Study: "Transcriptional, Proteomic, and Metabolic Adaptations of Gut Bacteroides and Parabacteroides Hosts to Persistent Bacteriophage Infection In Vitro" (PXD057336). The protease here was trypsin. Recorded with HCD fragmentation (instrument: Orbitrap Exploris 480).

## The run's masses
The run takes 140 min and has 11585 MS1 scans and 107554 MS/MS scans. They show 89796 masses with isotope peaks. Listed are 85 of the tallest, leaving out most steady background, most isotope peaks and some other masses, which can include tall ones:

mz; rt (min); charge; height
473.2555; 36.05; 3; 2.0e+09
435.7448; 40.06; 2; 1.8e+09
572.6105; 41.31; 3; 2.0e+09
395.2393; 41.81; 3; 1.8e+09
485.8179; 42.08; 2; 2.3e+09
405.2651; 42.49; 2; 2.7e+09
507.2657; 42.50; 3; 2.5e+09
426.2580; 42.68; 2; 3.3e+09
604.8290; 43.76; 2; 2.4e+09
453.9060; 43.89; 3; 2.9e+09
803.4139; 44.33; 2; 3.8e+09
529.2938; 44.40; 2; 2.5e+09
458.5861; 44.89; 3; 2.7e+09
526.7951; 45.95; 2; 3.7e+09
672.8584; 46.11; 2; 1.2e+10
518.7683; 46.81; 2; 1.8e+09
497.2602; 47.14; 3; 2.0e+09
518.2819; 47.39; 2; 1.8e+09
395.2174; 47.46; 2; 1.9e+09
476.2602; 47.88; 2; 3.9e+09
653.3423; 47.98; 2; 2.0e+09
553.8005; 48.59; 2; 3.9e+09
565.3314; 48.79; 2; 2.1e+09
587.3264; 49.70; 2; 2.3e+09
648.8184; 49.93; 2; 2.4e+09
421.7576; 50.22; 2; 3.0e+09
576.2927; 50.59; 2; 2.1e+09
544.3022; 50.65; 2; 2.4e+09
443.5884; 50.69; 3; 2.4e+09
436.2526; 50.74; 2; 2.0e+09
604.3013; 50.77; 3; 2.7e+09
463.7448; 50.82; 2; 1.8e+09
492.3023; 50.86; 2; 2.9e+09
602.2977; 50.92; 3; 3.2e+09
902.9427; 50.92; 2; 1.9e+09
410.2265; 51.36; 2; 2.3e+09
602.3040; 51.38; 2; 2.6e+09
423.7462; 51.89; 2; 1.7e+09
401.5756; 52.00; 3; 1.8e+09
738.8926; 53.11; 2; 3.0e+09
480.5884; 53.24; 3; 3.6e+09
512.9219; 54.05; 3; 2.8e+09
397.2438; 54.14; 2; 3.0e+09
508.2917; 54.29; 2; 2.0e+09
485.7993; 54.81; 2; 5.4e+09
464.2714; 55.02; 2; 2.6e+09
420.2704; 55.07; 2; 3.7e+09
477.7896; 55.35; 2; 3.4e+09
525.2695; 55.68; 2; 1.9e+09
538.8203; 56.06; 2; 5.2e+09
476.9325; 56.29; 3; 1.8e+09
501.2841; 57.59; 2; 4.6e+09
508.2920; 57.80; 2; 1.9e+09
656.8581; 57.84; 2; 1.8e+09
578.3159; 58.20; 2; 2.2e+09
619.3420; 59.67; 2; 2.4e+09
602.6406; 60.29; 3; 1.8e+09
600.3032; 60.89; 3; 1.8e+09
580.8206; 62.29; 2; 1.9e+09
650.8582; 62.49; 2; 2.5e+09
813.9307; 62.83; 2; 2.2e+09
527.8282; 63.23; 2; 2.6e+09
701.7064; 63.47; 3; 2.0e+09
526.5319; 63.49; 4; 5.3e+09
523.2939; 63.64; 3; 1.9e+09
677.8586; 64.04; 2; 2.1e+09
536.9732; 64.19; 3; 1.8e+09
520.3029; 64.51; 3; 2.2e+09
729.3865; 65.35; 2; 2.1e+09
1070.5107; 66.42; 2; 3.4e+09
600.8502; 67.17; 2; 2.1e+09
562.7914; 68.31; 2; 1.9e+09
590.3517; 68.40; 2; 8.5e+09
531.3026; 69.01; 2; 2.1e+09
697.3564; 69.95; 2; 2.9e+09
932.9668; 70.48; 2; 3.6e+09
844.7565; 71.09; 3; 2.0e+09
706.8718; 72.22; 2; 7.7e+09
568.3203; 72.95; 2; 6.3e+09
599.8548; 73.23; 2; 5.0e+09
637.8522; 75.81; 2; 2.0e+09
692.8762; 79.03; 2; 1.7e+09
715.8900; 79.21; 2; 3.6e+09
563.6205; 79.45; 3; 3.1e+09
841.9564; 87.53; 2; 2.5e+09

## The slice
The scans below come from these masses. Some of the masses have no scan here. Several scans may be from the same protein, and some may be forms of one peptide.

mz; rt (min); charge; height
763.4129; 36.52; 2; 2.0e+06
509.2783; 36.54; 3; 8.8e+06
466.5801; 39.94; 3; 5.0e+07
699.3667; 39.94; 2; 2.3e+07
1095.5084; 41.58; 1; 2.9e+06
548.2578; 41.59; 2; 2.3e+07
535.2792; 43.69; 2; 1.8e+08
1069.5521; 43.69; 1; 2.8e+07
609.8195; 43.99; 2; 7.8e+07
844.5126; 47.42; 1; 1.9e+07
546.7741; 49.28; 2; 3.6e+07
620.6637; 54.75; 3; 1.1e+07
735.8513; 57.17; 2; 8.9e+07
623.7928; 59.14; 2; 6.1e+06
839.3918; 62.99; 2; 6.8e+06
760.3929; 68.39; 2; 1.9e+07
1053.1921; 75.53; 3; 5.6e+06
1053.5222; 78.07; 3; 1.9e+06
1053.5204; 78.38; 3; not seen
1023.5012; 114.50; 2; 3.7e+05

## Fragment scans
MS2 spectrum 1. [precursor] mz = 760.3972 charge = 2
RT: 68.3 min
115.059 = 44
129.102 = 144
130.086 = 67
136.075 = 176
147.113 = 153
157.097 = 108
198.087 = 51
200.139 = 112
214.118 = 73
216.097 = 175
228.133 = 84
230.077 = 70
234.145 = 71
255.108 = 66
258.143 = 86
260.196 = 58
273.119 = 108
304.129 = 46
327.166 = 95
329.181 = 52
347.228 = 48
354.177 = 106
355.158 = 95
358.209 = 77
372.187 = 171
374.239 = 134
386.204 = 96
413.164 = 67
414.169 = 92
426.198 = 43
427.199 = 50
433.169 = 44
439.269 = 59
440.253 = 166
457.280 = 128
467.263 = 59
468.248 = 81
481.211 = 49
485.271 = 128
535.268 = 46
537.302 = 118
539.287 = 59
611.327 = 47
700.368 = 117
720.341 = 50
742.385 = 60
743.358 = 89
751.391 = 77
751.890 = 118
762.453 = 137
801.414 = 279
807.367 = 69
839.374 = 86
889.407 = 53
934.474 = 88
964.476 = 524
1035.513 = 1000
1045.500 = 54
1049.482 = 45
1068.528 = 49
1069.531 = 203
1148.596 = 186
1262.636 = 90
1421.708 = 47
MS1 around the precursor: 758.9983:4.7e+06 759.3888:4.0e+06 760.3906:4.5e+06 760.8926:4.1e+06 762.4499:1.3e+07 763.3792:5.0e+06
Peak assignments: {"y1 +K": 147.113, "y2 +I": 260.196, "y3 +N": 374.239, "y4 +Y": 537.302, "y5 +Y": 700.368, "y6 +T": 801.414, "y7 +Y": 964.476, "y8 +A": 1035.513, "y9 +I": 1148.596, "y10 +N": 1262.636, "b2 +VG": 157.097, "b3 +T": 258.143, "b4 +N": 372.187, "b5 +I": 485.271, "y1-17": 130.086, "b4-18": 354.177, "b4-17": 355.158, "b5-18": 467.263, "b5-17": 468.248, "b6-17": 539.287, "a2": 129.102, "p-18^2": 751.391, "int TN-18": 198.087, "int NI-28": 200.139, "int TN": 216.097, "int NI": 228.133, "int GTN-18": 255.108, "int GTN": 273.119, "int TNI": 329.181, "int GTNI": 386.204, "imm. Y": 136.075, "p-18^2 13C": 751.890}
Best candidate: VGTNIAYTYYNIK
Certainty: probable
Source protein: TonB-dependent receptor (DWX27_11325, A0AAQ0LNQ0, Bacteroides intestinalis)

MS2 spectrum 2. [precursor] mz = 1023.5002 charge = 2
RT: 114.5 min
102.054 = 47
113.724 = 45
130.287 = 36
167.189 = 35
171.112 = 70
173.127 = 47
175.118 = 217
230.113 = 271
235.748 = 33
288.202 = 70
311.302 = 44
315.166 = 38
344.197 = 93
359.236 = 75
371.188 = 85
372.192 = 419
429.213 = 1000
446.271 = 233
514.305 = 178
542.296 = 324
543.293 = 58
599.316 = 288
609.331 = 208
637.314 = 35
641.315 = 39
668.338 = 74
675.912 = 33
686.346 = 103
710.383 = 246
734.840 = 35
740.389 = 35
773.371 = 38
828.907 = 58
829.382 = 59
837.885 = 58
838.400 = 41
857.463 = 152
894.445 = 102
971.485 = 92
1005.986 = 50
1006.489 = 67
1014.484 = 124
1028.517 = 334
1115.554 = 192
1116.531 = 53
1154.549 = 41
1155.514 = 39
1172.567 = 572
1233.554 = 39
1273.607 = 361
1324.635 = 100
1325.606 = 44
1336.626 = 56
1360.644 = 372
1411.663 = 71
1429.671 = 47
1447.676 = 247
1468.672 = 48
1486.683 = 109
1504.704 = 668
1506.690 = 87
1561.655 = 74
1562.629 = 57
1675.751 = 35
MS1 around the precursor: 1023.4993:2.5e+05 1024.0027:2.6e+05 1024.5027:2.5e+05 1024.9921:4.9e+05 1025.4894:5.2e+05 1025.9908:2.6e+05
Peak assignments: {"y1 +R": 175.118, "y2 +L": 288.202, "y3 +A": 359.236, "y4 +S": 446.271, "y5 +Y": 609.331, "y6 +T": 710.383, "y7 +F": 857.463, "y8 +N": 971.485, "y9 +G": 1028.517, "y10 +S": 1115.554, "y11 +G": 1172.567, "y12 +T": 1273.607, "y12^2": 637.314, "y13 +S": 1360.644, "y14 +S": 1447.676, "y15 +G": 1504.704, "y18^2 +IGL": 894.445, "b3 +[Gln->pyro-Glu]-QFI": 372.192, "b4 +G": 429.213, "b5 +L": 542.296, "b6 +G": 599.316, "b7 +S": 686.346, "b8 +S": 773.371, "b14": 1336.626, "y11-18": 1154.549, "y14-18": 1429.671, "y15-18": 1486.683, "y17-18^2": 828.907, "y17-17^2": 829.382, "b7-18": 668.338, "a3": 344.197, "a5": 514.305, "p-18^2": 1014.484, "int IG": 171.112, "int GLGS": 315.166}
Best candidate: [Gln->pyro-Glu]-QFIGLGSSTGSGNFTYSALR
Certainty: confident
Source protein: TonB-dependent receptor (DWX27_11325, A0AAQ0LNQ0, Bacteroides intestinalis)

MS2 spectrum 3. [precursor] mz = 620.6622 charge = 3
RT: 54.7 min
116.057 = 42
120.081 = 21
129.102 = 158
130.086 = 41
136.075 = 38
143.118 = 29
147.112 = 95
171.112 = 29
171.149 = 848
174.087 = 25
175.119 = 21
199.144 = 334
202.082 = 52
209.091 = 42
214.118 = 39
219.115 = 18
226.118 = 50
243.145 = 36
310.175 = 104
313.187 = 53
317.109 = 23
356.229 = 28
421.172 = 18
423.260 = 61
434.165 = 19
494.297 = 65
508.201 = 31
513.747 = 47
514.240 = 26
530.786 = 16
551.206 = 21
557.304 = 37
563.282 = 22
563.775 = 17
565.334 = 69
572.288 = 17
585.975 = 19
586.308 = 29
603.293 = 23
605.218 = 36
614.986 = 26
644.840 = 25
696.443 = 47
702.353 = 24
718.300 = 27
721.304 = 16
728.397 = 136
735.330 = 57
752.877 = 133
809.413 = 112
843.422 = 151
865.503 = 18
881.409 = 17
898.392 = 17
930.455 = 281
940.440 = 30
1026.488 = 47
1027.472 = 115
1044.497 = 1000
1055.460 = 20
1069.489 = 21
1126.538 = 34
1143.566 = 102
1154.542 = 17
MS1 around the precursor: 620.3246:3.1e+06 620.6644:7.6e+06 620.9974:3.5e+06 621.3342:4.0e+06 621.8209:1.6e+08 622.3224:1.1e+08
Peak assignments: {"y1 +K": 147.112, "y9^2": 530.786, "y11^2 +LD": 644.840, "y12^2 +D": 702.353, "y13^2 +T": 752.877, "y14^2 +I": 809.413, "b2 +NK": 243.145, "b3 +I": 356.229, "y1-18": 129.102, "y1-17": 130.086, "b2-17": 226.118, "p-17^3": 614.986}
Best candidate: NKITDLDETVREEGIK
Certainty: probable
Source protein: TonB-dependent receptor (DWX27_11325, A0AAQ0LNQ0, Bacteroides intestinalis)

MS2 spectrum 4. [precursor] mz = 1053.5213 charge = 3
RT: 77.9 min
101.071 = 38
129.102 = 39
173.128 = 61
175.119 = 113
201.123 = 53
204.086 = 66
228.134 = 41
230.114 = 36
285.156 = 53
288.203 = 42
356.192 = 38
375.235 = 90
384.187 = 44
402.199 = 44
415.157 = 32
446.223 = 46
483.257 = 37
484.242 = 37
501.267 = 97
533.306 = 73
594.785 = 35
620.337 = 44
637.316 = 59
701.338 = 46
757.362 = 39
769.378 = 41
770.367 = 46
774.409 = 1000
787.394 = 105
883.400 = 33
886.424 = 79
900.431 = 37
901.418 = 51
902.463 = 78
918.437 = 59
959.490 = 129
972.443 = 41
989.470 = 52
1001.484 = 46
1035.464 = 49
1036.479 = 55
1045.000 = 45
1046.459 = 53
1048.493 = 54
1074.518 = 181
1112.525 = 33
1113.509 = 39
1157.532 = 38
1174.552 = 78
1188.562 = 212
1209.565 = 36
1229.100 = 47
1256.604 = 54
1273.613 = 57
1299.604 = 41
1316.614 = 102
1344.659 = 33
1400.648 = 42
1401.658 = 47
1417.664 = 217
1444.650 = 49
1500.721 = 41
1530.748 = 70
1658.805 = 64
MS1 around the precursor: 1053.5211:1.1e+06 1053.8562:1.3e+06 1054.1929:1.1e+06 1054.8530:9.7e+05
Peak assignments: {"y1 +R": 175.119, "y2 +I": 288.203, "y3 +S": 375.235, "y5 +SA": 533.306, "y6 +S": 620.337, "y8 +PG": 774.409, "y9 +Q": 902.463, "y10 +G": 959.490, "y11 +N[Deamidated]": 1074.518, "y12 +N": 1188.562, "y12^2": 594.785, "y13 +Q": 1316.614, "y14 +T": 1417.664, "y15 +I": 1530.748, "y16 +Q": 1658.805, "b2 +TV": 201.123, "b4 +SN": 402.199, "b5 +V": 501.267, "b8 +TNA": 787.394, "b9 +M": 918.437, "b10 +A": 989.470, "b12 +GQ": 1174.552, "b13 +V": 1273.613, "b14 +A": 1344.659, "y13-17": 1299.604, "y14-17": 1400.648, "y15-17^2": 757.362, "b4-18": 384.187, "b5-18": 483.257, "b5-17": 484.242, "b8-18": 769.378, "b8-17": 770.367, "b9-18": 900.431, "b9-17": 901.418, "b10-17": 972.443, "b12-17": 1157.532, "b13-17": 1256.604, "a2": 173.128, "int QV": 228.134, "int TQ": 230.114, "int GQV": 285.156, "int AGQV": 356.192, "int QNN[Deamidated]G": 415.157, "imm. Q": 101.071, "y14-17 13C": 1401.658}
Best candidate: TVSNVTNAMAGQVAGVQITQNN[Deamidated]GQPGSSASIR
Certainty: confident
Source protein: TonB-dependent receptor (DWX27_11325, A0AAQ0LNQ0, Bacteroides intestinalis)

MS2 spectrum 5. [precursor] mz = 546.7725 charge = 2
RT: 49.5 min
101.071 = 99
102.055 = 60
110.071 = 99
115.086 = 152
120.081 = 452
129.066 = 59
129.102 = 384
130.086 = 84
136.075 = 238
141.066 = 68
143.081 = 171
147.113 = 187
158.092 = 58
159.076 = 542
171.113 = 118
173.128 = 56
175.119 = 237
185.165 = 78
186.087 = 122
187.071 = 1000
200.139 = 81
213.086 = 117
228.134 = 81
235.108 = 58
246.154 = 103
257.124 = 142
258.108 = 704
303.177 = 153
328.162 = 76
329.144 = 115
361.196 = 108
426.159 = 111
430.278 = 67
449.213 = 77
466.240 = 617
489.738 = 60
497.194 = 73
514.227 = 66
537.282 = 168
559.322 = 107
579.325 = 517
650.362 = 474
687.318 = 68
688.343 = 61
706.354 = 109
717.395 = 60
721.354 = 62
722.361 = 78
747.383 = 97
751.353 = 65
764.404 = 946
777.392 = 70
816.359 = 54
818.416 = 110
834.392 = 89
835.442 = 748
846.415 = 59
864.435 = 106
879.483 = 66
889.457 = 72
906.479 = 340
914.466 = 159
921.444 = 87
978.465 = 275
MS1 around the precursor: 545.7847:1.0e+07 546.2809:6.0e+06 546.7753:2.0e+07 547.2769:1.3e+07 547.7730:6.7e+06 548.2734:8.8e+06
Peak assignments: {"y1 +R": 175.119, "y2 +A": 246.154, "y3 +G": 303.177, "y4 +Y": 466.240, "y5 +I": 579.325, "y6 +A": 650.362, "y7 +N": 764.404, "y8 +A": 835.442, "y9 +A": 906.479, "b2 +DA": 187.071, "b3 +A": 258.108, "b4 +A": 329.144, "b6 +NA": 514.227, "y1-17": 158.092, "y4-17": 449.213, "y7-17": 747.383, "y8-17": 818.416, "y9-17": 889.457, "b5-17": 426.159, "b6-17": 497.194, "a2": 159.076, "int GA-28": 101.071, "int AA-28": 115.086, "int GA": 129.066, "int AA": 143.081, "int AN": 186.087, "int AAN": 257.124, "int AAAN": 328.162, "imm. Y": 136.075}
Best candidate: DAAANAIYGAR
Certainty: confident
Source protein: TonB-dependent receptor (DWX27_11325, A0AAQ0LNQ0, Bacteroides intestinalis)

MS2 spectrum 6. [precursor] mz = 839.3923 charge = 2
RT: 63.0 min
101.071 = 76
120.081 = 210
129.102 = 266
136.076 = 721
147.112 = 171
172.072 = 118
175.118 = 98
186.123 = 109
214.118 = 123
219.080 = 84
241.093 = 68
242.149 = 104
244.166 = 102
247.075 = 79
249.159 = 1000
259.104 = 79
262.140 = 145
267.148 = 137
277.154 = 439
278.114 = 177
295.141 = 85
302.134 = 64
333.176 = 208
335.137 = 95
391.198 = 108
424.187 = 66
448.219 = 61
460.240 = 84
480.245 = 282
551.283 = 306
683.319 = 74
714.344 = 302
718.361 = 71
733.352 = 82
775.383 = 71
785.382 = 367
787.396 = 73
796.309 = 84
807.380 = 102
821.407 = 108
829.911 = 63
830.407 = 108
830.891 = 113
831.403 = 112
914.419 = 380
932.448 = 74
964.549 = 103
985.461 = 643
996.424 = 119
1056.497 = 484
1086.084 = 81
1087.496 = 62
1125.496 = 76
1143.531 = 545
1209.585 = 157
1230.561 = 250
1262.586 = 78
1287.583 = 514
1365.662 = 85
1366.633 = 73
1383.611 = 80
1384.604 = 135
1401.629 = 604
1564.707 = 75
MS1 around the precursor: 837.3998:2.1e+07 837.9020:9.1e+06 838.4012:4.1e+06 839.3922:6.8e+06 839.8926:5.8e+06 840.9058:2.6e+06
Peak assignments: {"y1 +K": 147.112, "y2 +D": 262.140, "y3 +A": 333.176, "y4 +F": 480.245, "y5 +A": 551.283, "y6 +Y": 714.344, "y7 +A": 785.382, "y8 +E": 914.419, "y9 +A": 985.461, "y10 +A": 1056.497, "y11 +S": 1143.531, "y12 +S": 1230.561, "y13 +G": 1287.583, "y14 +N": 1401.629, "b2 +IY": 277.154, "b3 +N": 391.198, "b4 +G": 448.219, "y1-18": 129.102, "y14-18": 1383.611, "y14-17": 1384.604, "a2": 249.159, "int NG": 172.072, "int NGS-18": 241.093, "int NGS": 259.104, "int YN": 278.114, "int YNG": 335.137, "imm. F": 120.081, "imm. Y": 136.076}
Best candidate: IYNGSSAAEAYAFADK
Certainty: confident
Source protein: TonB-dependent receptor (DWX27_11325, A0AAQ0LNQ0, Bacteroides intestinalis)

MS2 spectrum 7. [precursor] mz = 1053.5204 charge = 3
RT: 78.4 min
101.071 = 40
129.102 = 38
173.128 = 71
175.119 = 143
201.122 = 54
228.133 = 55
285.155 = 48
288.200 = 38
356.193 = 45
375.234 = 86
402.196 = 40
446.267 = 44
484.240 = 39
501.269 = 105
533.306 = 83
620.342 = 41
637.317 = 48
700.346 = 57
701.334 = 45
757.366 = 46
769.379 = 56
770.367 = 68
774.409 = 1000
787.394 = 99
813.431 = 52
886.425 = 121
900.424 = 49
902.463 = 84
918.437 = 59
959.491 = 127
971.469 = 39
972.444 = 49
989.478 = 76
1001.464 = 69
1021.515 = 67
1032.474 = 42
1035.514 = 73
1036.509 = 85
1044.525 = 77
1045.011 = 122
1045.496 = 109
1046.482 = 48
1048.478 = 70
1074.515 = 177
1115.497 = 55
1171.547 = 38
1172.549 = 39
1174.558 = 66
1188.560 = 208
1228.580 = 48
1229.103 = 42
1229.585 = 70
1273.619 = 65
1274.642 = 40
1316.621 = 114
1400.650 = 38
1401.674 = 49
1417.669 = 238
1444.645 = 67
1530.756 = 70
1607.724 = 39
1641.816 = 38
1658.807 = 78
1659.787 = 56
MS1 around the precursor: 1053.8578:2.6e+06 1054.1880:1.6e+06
The same precursor as scan 4 and at about the same time. Shared peaks include that scan's y9, y10, y11, y12, y13, y14, y15 and y16.
Peak assignments: {"y1 +R": 175.119, "y2 +I": 288.200, "y3 +S": 375.234, "y4 +A": 446.267, "y5 +S": 533.306, "y6 +S": 620.342, "y8 +PG": 774.409, "y9 +Q": 902.463, "y10 +G": 959.491, "y11 +N[Deamidated]": 1074.515, "y12 +N": 1188.560, "y13 +Q": 1316.621, "y14 +T": 1417.669, "y15 +I": 1530.756, "y16 +Q": 1658.807, "b2 +TV": 201.122, "b4 +SN": 402.196, "b5 +V": 501.269, "b8 +TNA": 787.394, "b9 +M": 918.437, "b10 +A": 989.478, "b11 +G": 1046.482, "b12 +Q": 1174.558, "b13 +V": 1273.619, "b15 +AG": 1401.674, "y12-17": 1171.547, "y14-17": 1400.650, "y15-17^2": 757.366, "b5-17": 484.240, "b8-18": 769.379, "b8-17": 770.367, "b9-18": 900.424, "b10-18": 971.469, "b10-17": 972.444, "a2": 173.128, "int QV": 228.133, "int GQV": 285.155, "int AGQV": 356.193, "imm. Q": 101.071, "y12-17 13C": 1172.549}
Best candidate: TVSNVTNAMAGQVAGVQITQNN[Deamidated]GQPGSSASIR
Certainty: confident
Source protein: TonB-dependent receptor (DWX27_11325, A0AAQ0LNQ0, Bacteroides intestinalis)

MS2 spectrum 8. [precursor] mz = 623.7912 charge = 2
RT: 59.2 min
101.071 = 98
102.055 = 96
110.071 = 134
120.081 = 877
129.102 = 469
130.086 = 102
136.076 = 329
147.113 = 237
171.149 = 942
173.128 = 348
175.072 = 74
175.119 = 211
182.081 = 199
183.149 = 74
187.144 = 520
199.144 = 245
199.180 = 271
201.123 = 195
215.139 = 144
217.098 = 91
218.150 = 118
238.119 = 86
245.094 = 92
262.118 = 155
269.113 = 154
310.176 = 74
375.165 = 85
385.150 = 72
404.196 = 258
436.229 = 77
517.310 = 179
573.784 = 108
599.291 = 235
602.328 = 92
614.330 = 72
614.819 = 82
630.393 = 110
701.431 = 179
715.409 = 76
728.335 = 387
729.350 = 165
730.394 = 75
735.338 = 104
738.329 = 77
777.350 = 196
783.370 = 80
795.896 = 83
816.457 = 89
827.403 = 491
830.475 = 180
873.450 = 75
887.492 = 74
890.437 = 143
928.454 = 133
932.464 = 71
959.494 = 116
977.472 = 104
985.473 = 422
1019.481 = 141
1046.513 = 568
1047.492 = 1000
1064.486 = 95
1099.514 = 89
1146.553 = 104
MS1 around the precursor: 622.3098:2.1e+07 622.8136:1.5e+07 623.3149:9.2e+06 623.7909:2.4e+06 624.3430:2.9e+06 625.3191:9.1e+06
Peak assignments: {"y1 +R": 175.119, "y3 +FN": 436.229, "y4 +Y": 599.291, "y5 +E": 728.335, "y6 +V": 827.403, "y7 +T": 928.454, "y8 +G": 985.473, "y9 +N": 1099.514, "b2 +FN": 262.118, "b2-17": 245.094, "imm. E": 102.055, "imm. F": 120.081, "imm. Y": 136.076}
Best candidate: FNGTVEYFNR
Certainty: probable
Source protein: TonB-dependent receptor (DWX27_11325, A0AAQ0LNQ0, Bacteroides intestinalis)
Likely interfering peptide: SLSEEAITLQR [z=2] - b2 201.123, y4 517.310, y5 630.393, y6 701.431, y7 830.475

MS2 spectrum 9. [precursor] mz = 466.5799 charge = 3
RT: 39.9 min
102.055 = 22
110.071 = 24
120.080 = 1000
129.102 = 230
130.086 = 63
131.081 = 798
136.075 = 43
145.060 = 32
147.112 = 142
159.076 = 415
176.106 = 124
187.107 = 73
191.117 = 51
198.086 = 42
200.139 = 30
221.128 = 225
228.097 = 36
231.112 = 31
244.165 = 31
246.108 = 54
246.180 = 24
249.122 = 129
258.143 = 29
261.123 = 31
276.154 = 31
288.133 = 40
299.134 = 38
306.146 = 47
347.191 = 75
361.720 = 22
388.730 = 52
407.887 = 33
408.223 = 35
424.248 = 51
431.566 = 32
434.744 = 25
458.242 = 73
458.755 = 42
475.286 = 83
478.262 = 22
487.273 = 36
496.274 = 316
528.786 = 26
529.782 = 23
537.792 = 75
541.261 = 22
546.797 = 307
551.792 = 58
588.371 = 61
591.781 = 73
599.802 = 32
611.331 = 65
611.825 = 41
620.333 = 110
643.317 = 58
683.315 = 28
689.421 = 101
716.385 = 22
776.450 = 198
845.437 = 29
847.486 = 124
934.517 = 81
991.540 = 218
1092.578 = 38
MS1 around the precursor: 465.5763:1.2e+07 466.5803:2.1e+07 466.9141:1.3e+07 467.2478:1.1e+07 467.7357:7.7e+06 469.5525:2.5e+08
Peak assignments: {"y1 +K": 147.112, "y2 +E": 276.154, "y3 +A": 347.191, "y4 +K": 475.286, "y5 +I": 588.371, "y6 +T": 689.421, "y7 +S": 776.450, "y7^2": 388.730, "y8 +A": 847.486, "y8^2": 424.248, "y9 +S": 934.517, "y10 +G": 991.540, "y10^2": 496.274, "y11 +T": 1092.578, "y11^2": 546.797, "y12^2 +F": 620.333, "b2 +SA": 159.076, "b3 +F": 306.146, "y1-18": 129.102, "y1-17": 130.086, "y2-18": 258.143, "y9-18^2": 458.755, "y10-18^2": 487.273, "y11-18^2": 537.792, "y12-18^2": 611.331, "b3-18": 288.133, "a2": 131.081, "int GS": 145.060, "int KA": 200.139, "int FT-28": 221.128, "int TGS-18": 228.097, "int FT-18": 231.112, "int TGS": 246.108, "int FT": 249.122, "imm. E": 102.055, "imm. F": 120.080}
Best candidate: SAFTGSASTIKAEK
Certainty: confident
Source protein: TonB-dependent receptor (DWX27_11325, A0AAQ0LNQ0, Bacteroides intestinalis)

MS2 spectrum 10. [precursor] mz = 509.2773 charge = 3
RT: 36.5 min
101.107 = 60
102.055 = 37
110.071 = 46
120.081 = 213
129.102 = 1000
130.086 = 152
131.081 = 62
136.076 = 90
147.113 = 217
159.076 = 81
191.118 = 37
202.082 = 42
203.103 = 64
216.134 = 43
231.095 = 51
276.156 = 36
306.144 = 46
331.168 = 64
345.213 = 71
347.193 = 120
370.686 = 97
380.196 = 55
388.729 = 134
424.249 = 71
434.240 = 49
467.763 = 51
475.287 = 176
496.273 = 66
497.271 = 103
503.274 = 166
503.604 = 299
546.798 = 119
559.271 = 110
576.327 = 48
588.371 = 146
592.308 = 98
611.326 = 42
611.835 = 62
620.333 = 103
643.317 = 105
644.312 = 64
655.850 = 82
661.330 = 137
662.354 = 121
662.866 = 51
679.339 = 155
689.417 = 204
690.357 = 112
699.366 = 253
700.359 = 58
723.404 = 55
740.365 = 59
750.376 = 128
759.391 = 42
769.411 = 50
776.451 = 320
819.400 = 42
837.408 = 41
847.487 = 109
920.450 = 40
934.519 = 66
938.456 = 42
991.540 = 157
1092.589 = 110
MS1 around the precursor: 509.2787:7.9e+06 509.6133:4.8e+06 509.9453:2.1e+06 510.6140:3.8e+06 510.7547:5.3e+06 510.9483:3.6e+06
Relative to scan 9, this peptide measures about 128.09 Da heavier. Shared peaks include scan 9's y8, y8^2, y9, y10, y10^2, y11, y11^2 and y12^2. Shifted by that mass: scan 9's b3 to 434.240 (b4 here).
Peak assignments: {"y1 +K": 147.113, "y2 +E": 276.156, "y3 +A": 347.193, "y4 +K": 475.287, "y5 +I": 588.371, "y6 +T": 689.417, "y6^2": 345.213, "y7 +S": 776.451, "y7^2": 388.729, "y8 +A": 847.487, "y8^2": 424.249, "y9 +S": 934.519, "y9^2": 467.763, "y10 +G": 991.540, "y10^2": 496.273, "y11 +T": 1092.589, "y11^2": 546.798, "y12^2 +F": 620.333, "y13^2 +A": 655.850, "y14^2 +S": 699.366, "b2 +KS": 216.134, "b4 +AF": 434.240, "b6 +TG": 592.308, "b7 +S": 679.339, "b8 +A": 750.376, "b9 +S": 837.408, "b10 +T": 938.456, "b14^2": 690.357, "y1-18": 129.102, "y1-17": 130.086, "y12-18^2": 611.326, "b7-18": 661.330, "b7-18^2": 331.168, "b9-18": 819.400, "b10-18": 920.450, "a1": 101.107, "p-18^3": 503.274, "p-17^3": 503.604, "int SA-28": 131.081, "int SA": 159.076, "int SAF": 306.144, "imm. E": 102.055, "imm. F": 120.081}
Best candidate: KSAFTGSASTIKAEK
Certainty: confident
Source protein: TonB-dependent receptor (DWX27_11325, A0AAQ0LNQ0, Bacteroides intestinalis)

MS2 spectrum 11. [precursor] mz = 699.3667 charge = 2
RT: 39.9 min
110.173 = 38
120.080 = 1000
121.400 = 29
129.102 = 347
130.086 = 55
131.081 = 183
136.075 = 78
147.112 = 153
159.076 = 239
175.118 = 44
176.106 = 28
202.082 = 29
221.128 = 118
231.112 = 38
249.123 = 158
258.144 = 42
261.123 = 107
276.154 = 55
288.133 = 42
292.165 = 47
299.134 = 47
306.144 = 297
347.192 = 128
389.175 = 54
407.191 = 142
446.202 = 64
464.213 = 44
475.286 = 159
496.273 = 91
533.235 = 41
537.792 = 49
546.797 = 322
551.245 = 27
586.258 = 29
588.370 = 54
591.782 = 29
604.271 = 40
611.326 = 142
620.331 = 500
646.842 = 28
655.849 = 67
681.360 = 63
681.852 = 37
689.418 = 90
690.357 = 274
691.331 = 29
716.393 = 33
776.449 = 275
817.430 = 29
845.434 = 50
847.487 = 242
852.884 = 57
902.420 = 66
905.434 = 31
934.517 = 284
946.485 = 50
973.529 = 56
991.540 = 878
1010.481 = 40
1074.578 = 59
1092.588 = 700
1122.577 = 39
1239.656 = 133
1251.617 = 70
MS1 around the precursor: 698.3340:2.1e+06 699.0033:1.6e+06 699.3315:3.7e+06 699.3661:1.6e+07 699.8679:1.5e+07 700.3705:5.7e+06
The same neutral mass as scan 9, at another charge and at about the same time. Recurring here: that scan's y7, y8, y9, y10, y10^2, y11, y11^2 and y12^2.
Peak assignments: {"y1 +K": 147.112, "y2 +E": 276.154, "y3 +A": 347.192, "y4 +K": 475.286, "y5 +I": 588.370, "y6 +T": 689.418, "y7 +S": 776.449, "y8 +A": 847.487, "y9 +S": 934.517, "y10 +G": 991.540, "y10^2": 496.273, "y11 +T": 1092.588, "y11^2": 546.797, "y12 +F": 1239.656, "y12^2": 620.331, "y13^2 +A": 655.849, "b2 +SA": 159.076, "b3 +F": 306.144, "b4 +T": 407.191, "b5 +G": 464.213, "b6 +S": 551.245, "b12": 1122.577, "b13 +E": 1251.617, "y1-18": 129.102, "y1-17": 130.086, "y2-18": 258.144, "y10-18": 973.529, "y11-18": 1074.578, "y11-18^2": 537.792, "y12-18^2": 611.326, "y13-18^2": 646.842, "b3-18": 288.133, "b5-18": 446.202, "b6-18": 533.235, "b7-18": 604.271, "b10-18": 905.434, "a2": 131.081, "p-18^2": 690.357, "int FT-28": 221.128, "int FT-18": 231.112, "int FT": 249.123, "imm. F": 120.080}
Best candidate: SAFTGSASTIKAEK
Certainty: confident
Source protein: TonB-dependent receptor (DWX27_11325, A0AAQ0LNQ0, Bacteroides intestinalis)

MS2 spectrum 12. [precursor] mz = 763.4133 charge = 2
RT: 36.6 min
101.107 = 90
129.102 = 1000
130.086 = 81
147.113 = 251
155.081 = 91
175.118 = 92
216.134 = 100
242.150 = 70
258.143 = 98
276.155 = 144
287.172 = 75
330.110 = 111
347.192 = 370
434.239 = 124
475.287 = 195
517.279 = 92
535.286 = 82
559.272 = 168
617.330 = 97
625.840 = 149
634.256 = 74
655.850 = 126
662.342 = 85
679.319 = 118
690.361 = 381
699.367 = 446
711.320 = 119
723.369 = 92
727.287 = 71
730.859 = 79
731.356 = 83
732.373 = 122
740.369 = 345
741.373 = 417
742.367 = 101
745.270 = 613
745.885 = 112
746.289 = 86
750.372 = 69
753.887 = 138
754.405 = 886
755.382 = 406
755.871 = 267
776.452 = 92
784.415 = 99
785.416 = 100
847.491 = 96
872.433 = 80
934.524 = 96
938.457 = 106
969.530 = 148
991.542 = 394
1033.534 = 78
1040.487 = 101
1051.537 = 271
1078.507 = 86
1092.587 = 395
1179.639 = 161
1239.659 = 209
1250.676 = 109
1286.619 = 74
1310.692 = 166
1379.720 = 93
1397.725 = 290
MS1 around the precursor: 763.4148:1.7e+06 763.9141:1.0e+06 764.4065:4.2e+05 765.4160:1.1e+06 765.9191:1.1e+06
The same neutral mass as scan 10, at another charge and at about the same time. Recurring here: that scan's y4, y7, y8, y9, y10, y11, y13^2 and y14^2.
Peak assignments: {"y1 +K": 147.113, "y2 +E": 276.155, "y3 +A": 347.192, "y4 +K": 475.287, "y7 +STI": 776.452, "y8 +A": 847.491, "y9 +S": 934.524, "y10 +G": 991.542, "y11 +T": 1092.587, "y12 +F": 1239.659, "y13 +A": 1310.692, "y13^2": 655.850, "y14 +S": 1397.725, "y14^2": 699.367, "b2 +KS": 216.134, "b3 +A": 287.172, "b4 +F": 434.239, "b5 +T": 535.286, "b8 +GSA": 750.372, "b10 +ST": 938.457, "b11 +I": 1051.537, "b12 +K": 1179.639, "b13 +A": 1250.676, "b13^2": 625.840, "b14 +E": 1379.720, "b14^2": 690.361, "y1-18": 129.102, "y1-17": 130.086, "y2-18": 258.143, "b5-18": 517.279, "b8-18": 732.373, "b11-18": 1033.534, "b13-17^2": 617.330, "a1": 101.107, "p-18^2": 754.405}
Best candidate: KSAFTGSASTIKAEK
Certainty: confident
Source protein: TonB-dependent receptor (DWX27_11325, A0AAQ0LNQ0, Bacteroides intestinalis)

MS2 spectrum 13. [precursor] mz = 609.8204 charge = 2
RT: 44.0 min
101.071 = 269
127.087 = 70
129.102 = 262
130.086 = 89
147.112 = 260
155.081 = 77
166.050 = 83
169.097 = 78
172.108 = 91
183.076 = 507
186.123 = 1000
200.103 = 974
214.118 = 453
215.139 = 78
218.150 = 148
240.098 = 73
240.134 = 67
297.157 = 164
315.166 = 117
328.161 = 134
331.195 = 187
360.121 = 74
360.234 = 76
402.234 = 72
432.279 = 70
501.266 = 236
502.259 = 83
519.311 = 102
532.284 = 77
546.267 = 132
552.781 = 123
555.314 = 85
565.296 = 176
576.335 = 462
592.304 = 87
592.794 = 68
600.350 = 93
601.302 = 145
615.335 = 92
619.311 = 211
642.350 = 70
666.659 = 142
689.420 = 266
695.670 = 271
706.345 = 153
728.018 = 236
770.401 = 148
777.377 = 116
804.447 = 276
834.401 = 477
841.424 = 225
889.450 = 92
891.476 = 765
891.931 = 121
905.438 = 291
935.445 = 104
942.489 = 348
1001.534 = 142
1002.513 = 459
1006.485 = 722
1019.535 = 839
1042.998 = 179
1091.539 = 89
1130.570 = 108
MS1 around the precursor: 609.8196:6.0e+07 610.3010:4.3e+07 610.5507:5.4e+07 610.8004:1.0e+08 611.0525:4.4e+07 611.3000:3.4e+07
Peak assignments: {"y1 +K": 147.112, "y2 +A": 218.150, "y4 +TL": 432.279, "y5 +S": 519.311, "y6 +G": 576.335, "y7 +L": 689.420, "y8 +D": 804.447, "y9 +S": 891.476, "y10 +Q": 1019.535, "b2 +AQ": 200.103, "b3 +Q": 328.161, "y1-18": 129.102, "y1-17": 130.086, "y10-17": 1002.513, "y10-18^2": 501.266, "y11-17": 1130.570, "y11-18^2": 565.296, "b2-17": 183.076, "a2": 172.108, "p-17^2": 601.302, "int TL": 215.139, "imm. Q": 101.071}
Best candidate: AQQSDLGSTLAK
Certainty: confident
Source protein: TonB-dependent receptor (DWX27_11325, A0AAQ0LNQ0, Bacteroides intestinalis)
Likely interfering peptide: NVTAGASPM[Oxidation]DIK [z=2] - b2 214.118, b3 315.166, y5 619.311, y6 706.345, y7 777.377, y8 834.401, y9 905.438, y10 1006.485

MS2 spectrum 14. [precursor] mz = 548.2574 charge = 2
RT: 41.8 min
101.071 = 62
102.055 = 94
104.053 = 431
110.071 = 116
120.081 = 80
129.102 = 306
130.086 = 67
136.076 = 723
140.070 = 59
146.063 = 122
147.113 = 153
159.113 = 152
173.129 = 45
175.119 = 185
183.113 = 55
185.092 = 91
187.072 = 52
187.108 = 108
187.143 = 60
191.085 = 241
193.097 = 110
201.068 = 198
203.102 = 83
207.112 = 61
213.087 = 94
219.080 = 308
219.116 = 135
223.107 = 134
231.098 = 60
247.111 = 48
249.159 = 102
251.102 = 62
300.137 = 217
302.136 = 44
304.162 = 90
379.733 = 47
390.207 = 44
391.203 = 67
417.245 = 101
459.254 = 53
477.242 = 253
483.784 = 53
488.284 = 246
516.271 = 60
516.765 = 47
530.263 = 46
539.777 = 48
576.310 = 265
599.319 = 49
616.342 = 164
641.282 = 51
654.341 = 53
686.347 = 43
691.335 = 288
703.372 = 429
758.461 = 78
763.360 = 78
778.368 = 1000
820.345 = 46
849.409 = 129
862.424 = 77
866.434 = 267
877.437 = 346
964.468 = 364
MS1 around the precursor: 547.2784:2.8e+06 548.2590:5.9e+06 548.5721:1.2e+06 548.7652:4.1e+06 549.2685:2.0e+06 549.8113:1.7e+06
Peak assignments: {"y1 +R": 175.119, "y3 +SQ": 390.207, "y4 +S": 477.242, "y5 +V": 576.310, "y6 +D": 691.335, "y7 +S": 778.368, "y8 +V": 877.437, "y9 +S": 964.468, "b2 +MS": 219.080, "b2-18": 201.068, "b3-18": 300.137, "a2": 191.085, "int SV-28": 159.113, "int SV": 187.108, "int VSD": 302.136, "imm. Q": 101.071, "imm. M": 104.053}
Best candidate: MSVSDVSSQR
Certainty: confident
Source protein: TonB-dependent receptor (DWX27_11325, A0AAQ0LNQ0, Bacteroides intestinalis)

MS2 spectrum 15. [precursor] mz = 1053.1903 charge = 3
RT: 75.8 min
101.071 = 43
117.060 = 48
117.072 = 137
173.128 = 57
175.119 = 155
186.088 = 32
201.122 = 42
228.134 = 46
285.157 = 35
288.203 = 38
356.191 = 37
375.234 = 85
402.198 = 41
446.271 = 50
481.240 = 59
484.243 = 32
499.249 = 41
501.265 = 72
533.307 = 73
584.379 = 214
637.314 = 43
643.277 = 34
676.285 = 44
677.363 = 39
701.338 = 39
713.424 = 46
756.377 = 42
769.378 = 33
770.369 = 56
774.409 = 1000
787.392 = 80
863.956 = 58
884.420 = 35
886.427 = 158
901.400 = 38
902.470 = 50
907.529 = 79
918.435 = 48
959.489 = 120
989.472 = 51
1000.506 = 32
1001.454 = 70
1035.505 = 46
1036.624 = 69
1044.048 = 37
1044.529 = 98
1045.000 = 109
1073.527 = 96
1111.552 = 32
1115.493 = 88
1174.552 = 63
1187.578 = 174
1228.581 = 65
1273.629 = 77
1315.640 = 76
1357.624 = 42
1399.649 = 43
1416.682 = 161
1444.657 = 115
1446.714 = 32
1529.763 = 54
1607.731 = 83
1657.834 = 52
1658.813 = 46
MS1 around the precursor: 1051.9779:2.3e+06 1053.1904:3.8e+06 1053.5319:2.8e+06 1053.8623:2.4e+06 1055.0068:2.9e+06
Against scan 7, the neutral mass is about 0.99 Da lighter. Shared peaks include scan 7's y1, y2, y3, y4, y5, y8, y9 and y10. Moved by the same mass: that scan's y11 to 1073.527, y12 to 1187.578, y13 to 1315.640, y14 to 1416.682, y15 to 1529.763.
Peak assignments: {"y1 +R": 175.119, "y2 +I": 288.203, "y3 +S": 375.234, "y4 +A": 446.271, "y5 +S": 533.307, "y7 +GS": 677.363, "y8 +P": 774.409, "y9 +Q": 902.470, "y10 +G": 959.489, "y11 +N": 1073.527, "y12 +N": 1187.578, "y13 +Q": 1315.640, "y14 +T": 1416.682, "y15 +I": 1529.763, "y16 +Q": 1657.834, "b2 +TV": 201.122, "b4 +SN": 402.198, "b5 +V": 501.265, "b8 +TNA": 787.392, "b9 +M": 918.435, "b10 +A": 989.472, "b12 +GQ": 1174.552, "b13 +V": 1273.629, "y14-17": 1399.649, "y15-18^2": 756.377, "b5-17": 484.243, "b8-18": 769.378, "b8-17": 770.369, "b9-17": 901.400, "a2": 173.128, "int NA": 186.088, "int QV": 228.134, "int GQV": 285.157, "int AGQV": 356.191, "imm. Q": 101.071}
Best candidate: TVSNVTNAMAGQVAGVQITQNNGQPGSSASIR
Certainty: confident
Source protein: TonB-dependent receptor (DWX27_11325, A0AAQ0LNQ0, Bacteroides intestinalis)

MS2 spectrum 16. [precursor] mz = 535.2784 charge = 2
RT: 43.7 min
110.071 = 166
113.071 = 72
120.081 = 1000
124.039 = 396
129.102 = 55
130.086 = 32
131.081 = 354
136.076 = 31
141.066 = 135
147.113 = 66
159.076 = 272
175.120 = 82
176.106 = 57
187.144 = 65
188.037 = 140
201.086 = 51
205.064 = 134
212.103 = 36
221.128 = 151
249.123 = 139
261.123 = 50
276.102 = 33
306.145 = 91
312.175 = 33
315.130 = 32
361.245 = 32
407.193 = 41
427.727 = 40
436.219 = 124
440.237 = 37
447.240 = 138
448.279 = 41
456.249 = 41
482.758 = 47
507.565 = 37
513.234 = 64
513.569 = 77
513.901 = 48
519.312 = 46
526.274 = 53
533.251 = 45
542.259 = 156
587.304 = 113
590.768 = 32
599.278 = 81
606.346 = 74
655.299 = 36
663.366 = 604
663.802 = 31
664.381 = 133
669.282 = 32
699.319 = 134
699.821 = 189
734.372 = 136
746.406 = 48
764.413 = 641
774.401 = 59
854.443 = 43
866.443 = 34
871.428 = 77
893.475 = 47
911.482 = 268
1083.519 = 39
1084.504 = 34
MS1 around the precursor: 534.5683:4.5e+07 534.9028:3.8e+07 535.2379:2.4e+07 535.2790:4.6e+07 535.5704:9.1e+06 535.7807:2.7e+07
Relative to scan 9, this peptide measures about 328.18 Da lighter. Recurring here: that scan's b2, b3 and y1. Moved by the same mass: that scan's y6 to 361.245 (y3 here), y7 to 448.279 (y4 here), y8 to 519.312 (y5 here), y9 to 606.346 (y6 here), y10 to 663.366 (y7 here).
Peak assignments: {"y1 +K": 147.113, "y3 +TI": 361.245, "y4 +S": 448.279, "y5 +A": 519.312, "y6 +S": 606.346, "y7 +G": 663.366, "y8 +T": 764.413, "y9 +F": 911.482, "y9^2": 456.249, "b2 +SA": 159.076, "b3 +F": 306.145, "b4 +T": 407.193, "y1-18": 129.102, "y1-17": 130.086, "y8-18": 746.406, "y9-18": 893.475, "y9-18^2": 447.240, "y10-18^2": 482.758, "b2-18": 141.066, "a2": 131.081, "p-18^2": 526.274, "int FT-28": 221.128, "int FT": 249.123, "imm. F": 120.081}
Best candidate: SAFTGSASTIK
Certainty: confident
Source protein: TonB-dependent receptor (DWX27_11325, A0AAQ0LNQ0, Bacteroides intestinalis)
Likely interfering peptide: GM[Oxidation]AENPDHFFQHR [z=3] - y1 175.120, b2 205.064, b3 276.102, y3 440.237, y4 587.304, y5 734.372, y6 871.428

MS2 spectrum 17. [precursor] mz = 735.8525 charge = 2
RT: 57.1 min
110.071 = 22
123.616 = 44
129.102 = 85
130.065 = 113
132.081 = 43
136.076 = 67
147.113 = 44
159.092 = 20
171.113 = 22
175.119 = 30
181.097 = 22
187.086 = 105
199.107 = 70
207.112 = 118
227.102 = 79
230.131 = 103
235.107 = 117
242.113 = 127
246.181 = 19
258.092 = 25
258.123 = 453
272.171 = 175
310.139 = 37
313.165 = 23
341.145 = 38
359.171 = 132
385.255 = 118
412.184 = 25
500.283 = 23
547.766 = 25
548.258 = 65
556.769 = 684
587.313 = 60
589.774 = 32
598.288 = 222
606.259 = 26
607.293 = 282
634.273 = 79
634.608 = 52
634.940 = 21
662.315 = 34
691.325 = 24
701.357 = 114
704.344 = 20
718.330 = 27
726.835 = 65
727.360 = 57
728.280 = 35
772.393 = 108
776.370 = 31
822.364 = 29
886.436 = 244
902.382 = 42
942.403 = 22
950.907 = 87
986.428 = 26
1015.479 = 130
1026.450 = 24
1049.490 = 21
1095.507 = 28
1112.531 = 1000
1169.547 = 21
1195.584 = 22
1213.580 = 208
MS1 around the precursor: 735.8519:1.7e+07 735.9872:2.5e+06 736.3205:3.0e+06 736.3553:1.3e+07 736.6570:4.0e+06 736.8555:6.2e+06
Peak assignments: {"y1 +R": 175.119, "y2 +P": 272.171, "y3 +I": 385.255, "y4 +D": 500.283, "y5 +S": 587.313, "y6 +N": 701.357, "y7 +A": 772.393, "y8 +N": 886.436, "y9 +E": 1015.479, "y10 +P": 1112.531, "y10^2": 556.769, "y11 +T": 1213.580, "y11^2": 607.293, "b2 +AW": 258.123, "b3 +T": 359.171, "y10-17": 1095.507, "y10-18^2": 547.766, "y10-17^2": 548.258, "y11-18^2": 598.288, "y12-18^2": 691.325, "a2": 230.131, "int TP-28": 171.113, "int TP-18": 181.097, "int TP": 199.107, "int PE": 227.102, "int PEN": 341.145, "int PENA": 412.184, "imm. W": 159.092}
Best candidate: AWTPENANSDIPR
Certainty: confident
Source protein: TonB-dependent receptor (DWX27_11325, A0AAQ0LNQ0, Bacteroides intestinalis)

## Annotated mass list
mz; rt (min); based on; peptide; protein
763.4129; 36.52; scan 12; KSAFTGSASTIKAEK; TonB-dependent receptor (A0AAQ0LNQ0)
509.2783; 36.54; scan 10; KSAFTGSASTIKAEK; TonB-dependent receptor (A0AAQ0LNQ0)
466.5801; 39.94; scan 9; SAFTGSASTIKAEK; TonB-dependent receptor (A0AAQ0LNQ0)
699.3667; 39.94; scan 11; SAFTGSASTIKAEK; TonB-dependent receptor (A0AAQ0LNQ0)
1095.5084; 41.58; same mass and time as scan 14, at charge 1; MSVSDVSSQR; TonB-dependent receptor (A0AAQ0LNQ0)
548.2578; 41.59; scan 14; MSVSDVSSQR; TonB-dependent receptor (A0AAQ0LNQ0)
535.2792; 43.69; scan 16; SAFTGSASTIK; TonB-dependent receptor (A0AAQ0LNQ0)
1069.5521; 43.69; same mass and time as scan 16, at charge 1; SAFTGSASTIK; TonB-dependent receptor (A0AAQ0LNQ0)
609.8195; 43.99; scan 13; AQQSDLGSTLAK; TonB-dependent receptor (A0AAQ0LNQ0)
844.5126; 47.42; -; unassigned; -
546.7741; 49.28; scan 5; DAAANAIYGAR; TonB-dependent receptor (A0AAQ0LNQ0)
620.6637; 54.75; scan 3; NKITDLDETVREEGIK; TonB-dependent receptor (A0AAQ0LNQ0)
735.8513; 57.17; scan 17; AWTPENANSDIPR; TonB-dependent receptor (A0AAQ0LNQ0)
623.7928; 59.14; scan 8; FNGTVEYFNR; TonB-dependent receptor (A0AAQ0LNQ0)
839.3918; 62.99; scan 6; IYNGSSAAEAYAFADK; TonB-dependent receptor (A0AAQ0LNQ0)
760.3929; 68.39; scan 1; VGTNIAYTYYNIK; TonB-dependent receptor (A0AAQ0LNQ0)
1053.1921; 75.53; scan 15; TVSNVTNAMAGQVAGVQITQNNGQPGSSASIR; TonB-dependent receptor (A0AAQ0LNQ0)
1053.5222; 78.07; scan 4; TVSNVTNAMAGQVAGVQITQNN[Deamidated]GQPGSSASIR; TonB-dependent receptor (A0AAQ0LNQ0)
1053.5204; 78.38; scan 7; TVSNVTNAMAGQVAGVQITQNN[Deamidated]GQPGSSASIR; TonB-dependent receptor (A0AAQ0LNQ0)
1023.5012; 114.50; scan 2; [Gln->pyro-Glu]-QFIGLGSSTGSGNFTYSALR; TonB-dependent receptor (A0AAQ0LNQ0)

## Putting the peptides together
- Scans 1, 2, 3, 4, 5, 6, 7, 8, 9, 10, 11, 12, 13, 14, 15, 16 and 17: 13 peptides of TonB-dependent receptor (DWX27_11325, A0AAQ0LNQ0, Bacteroides intestinalis). These scans cover residues 36-50, 55-86, 128-138, 196-211, 325-337, 674-683, 742-757, 807-818, 872-894 and 952-971 of its 981 residues.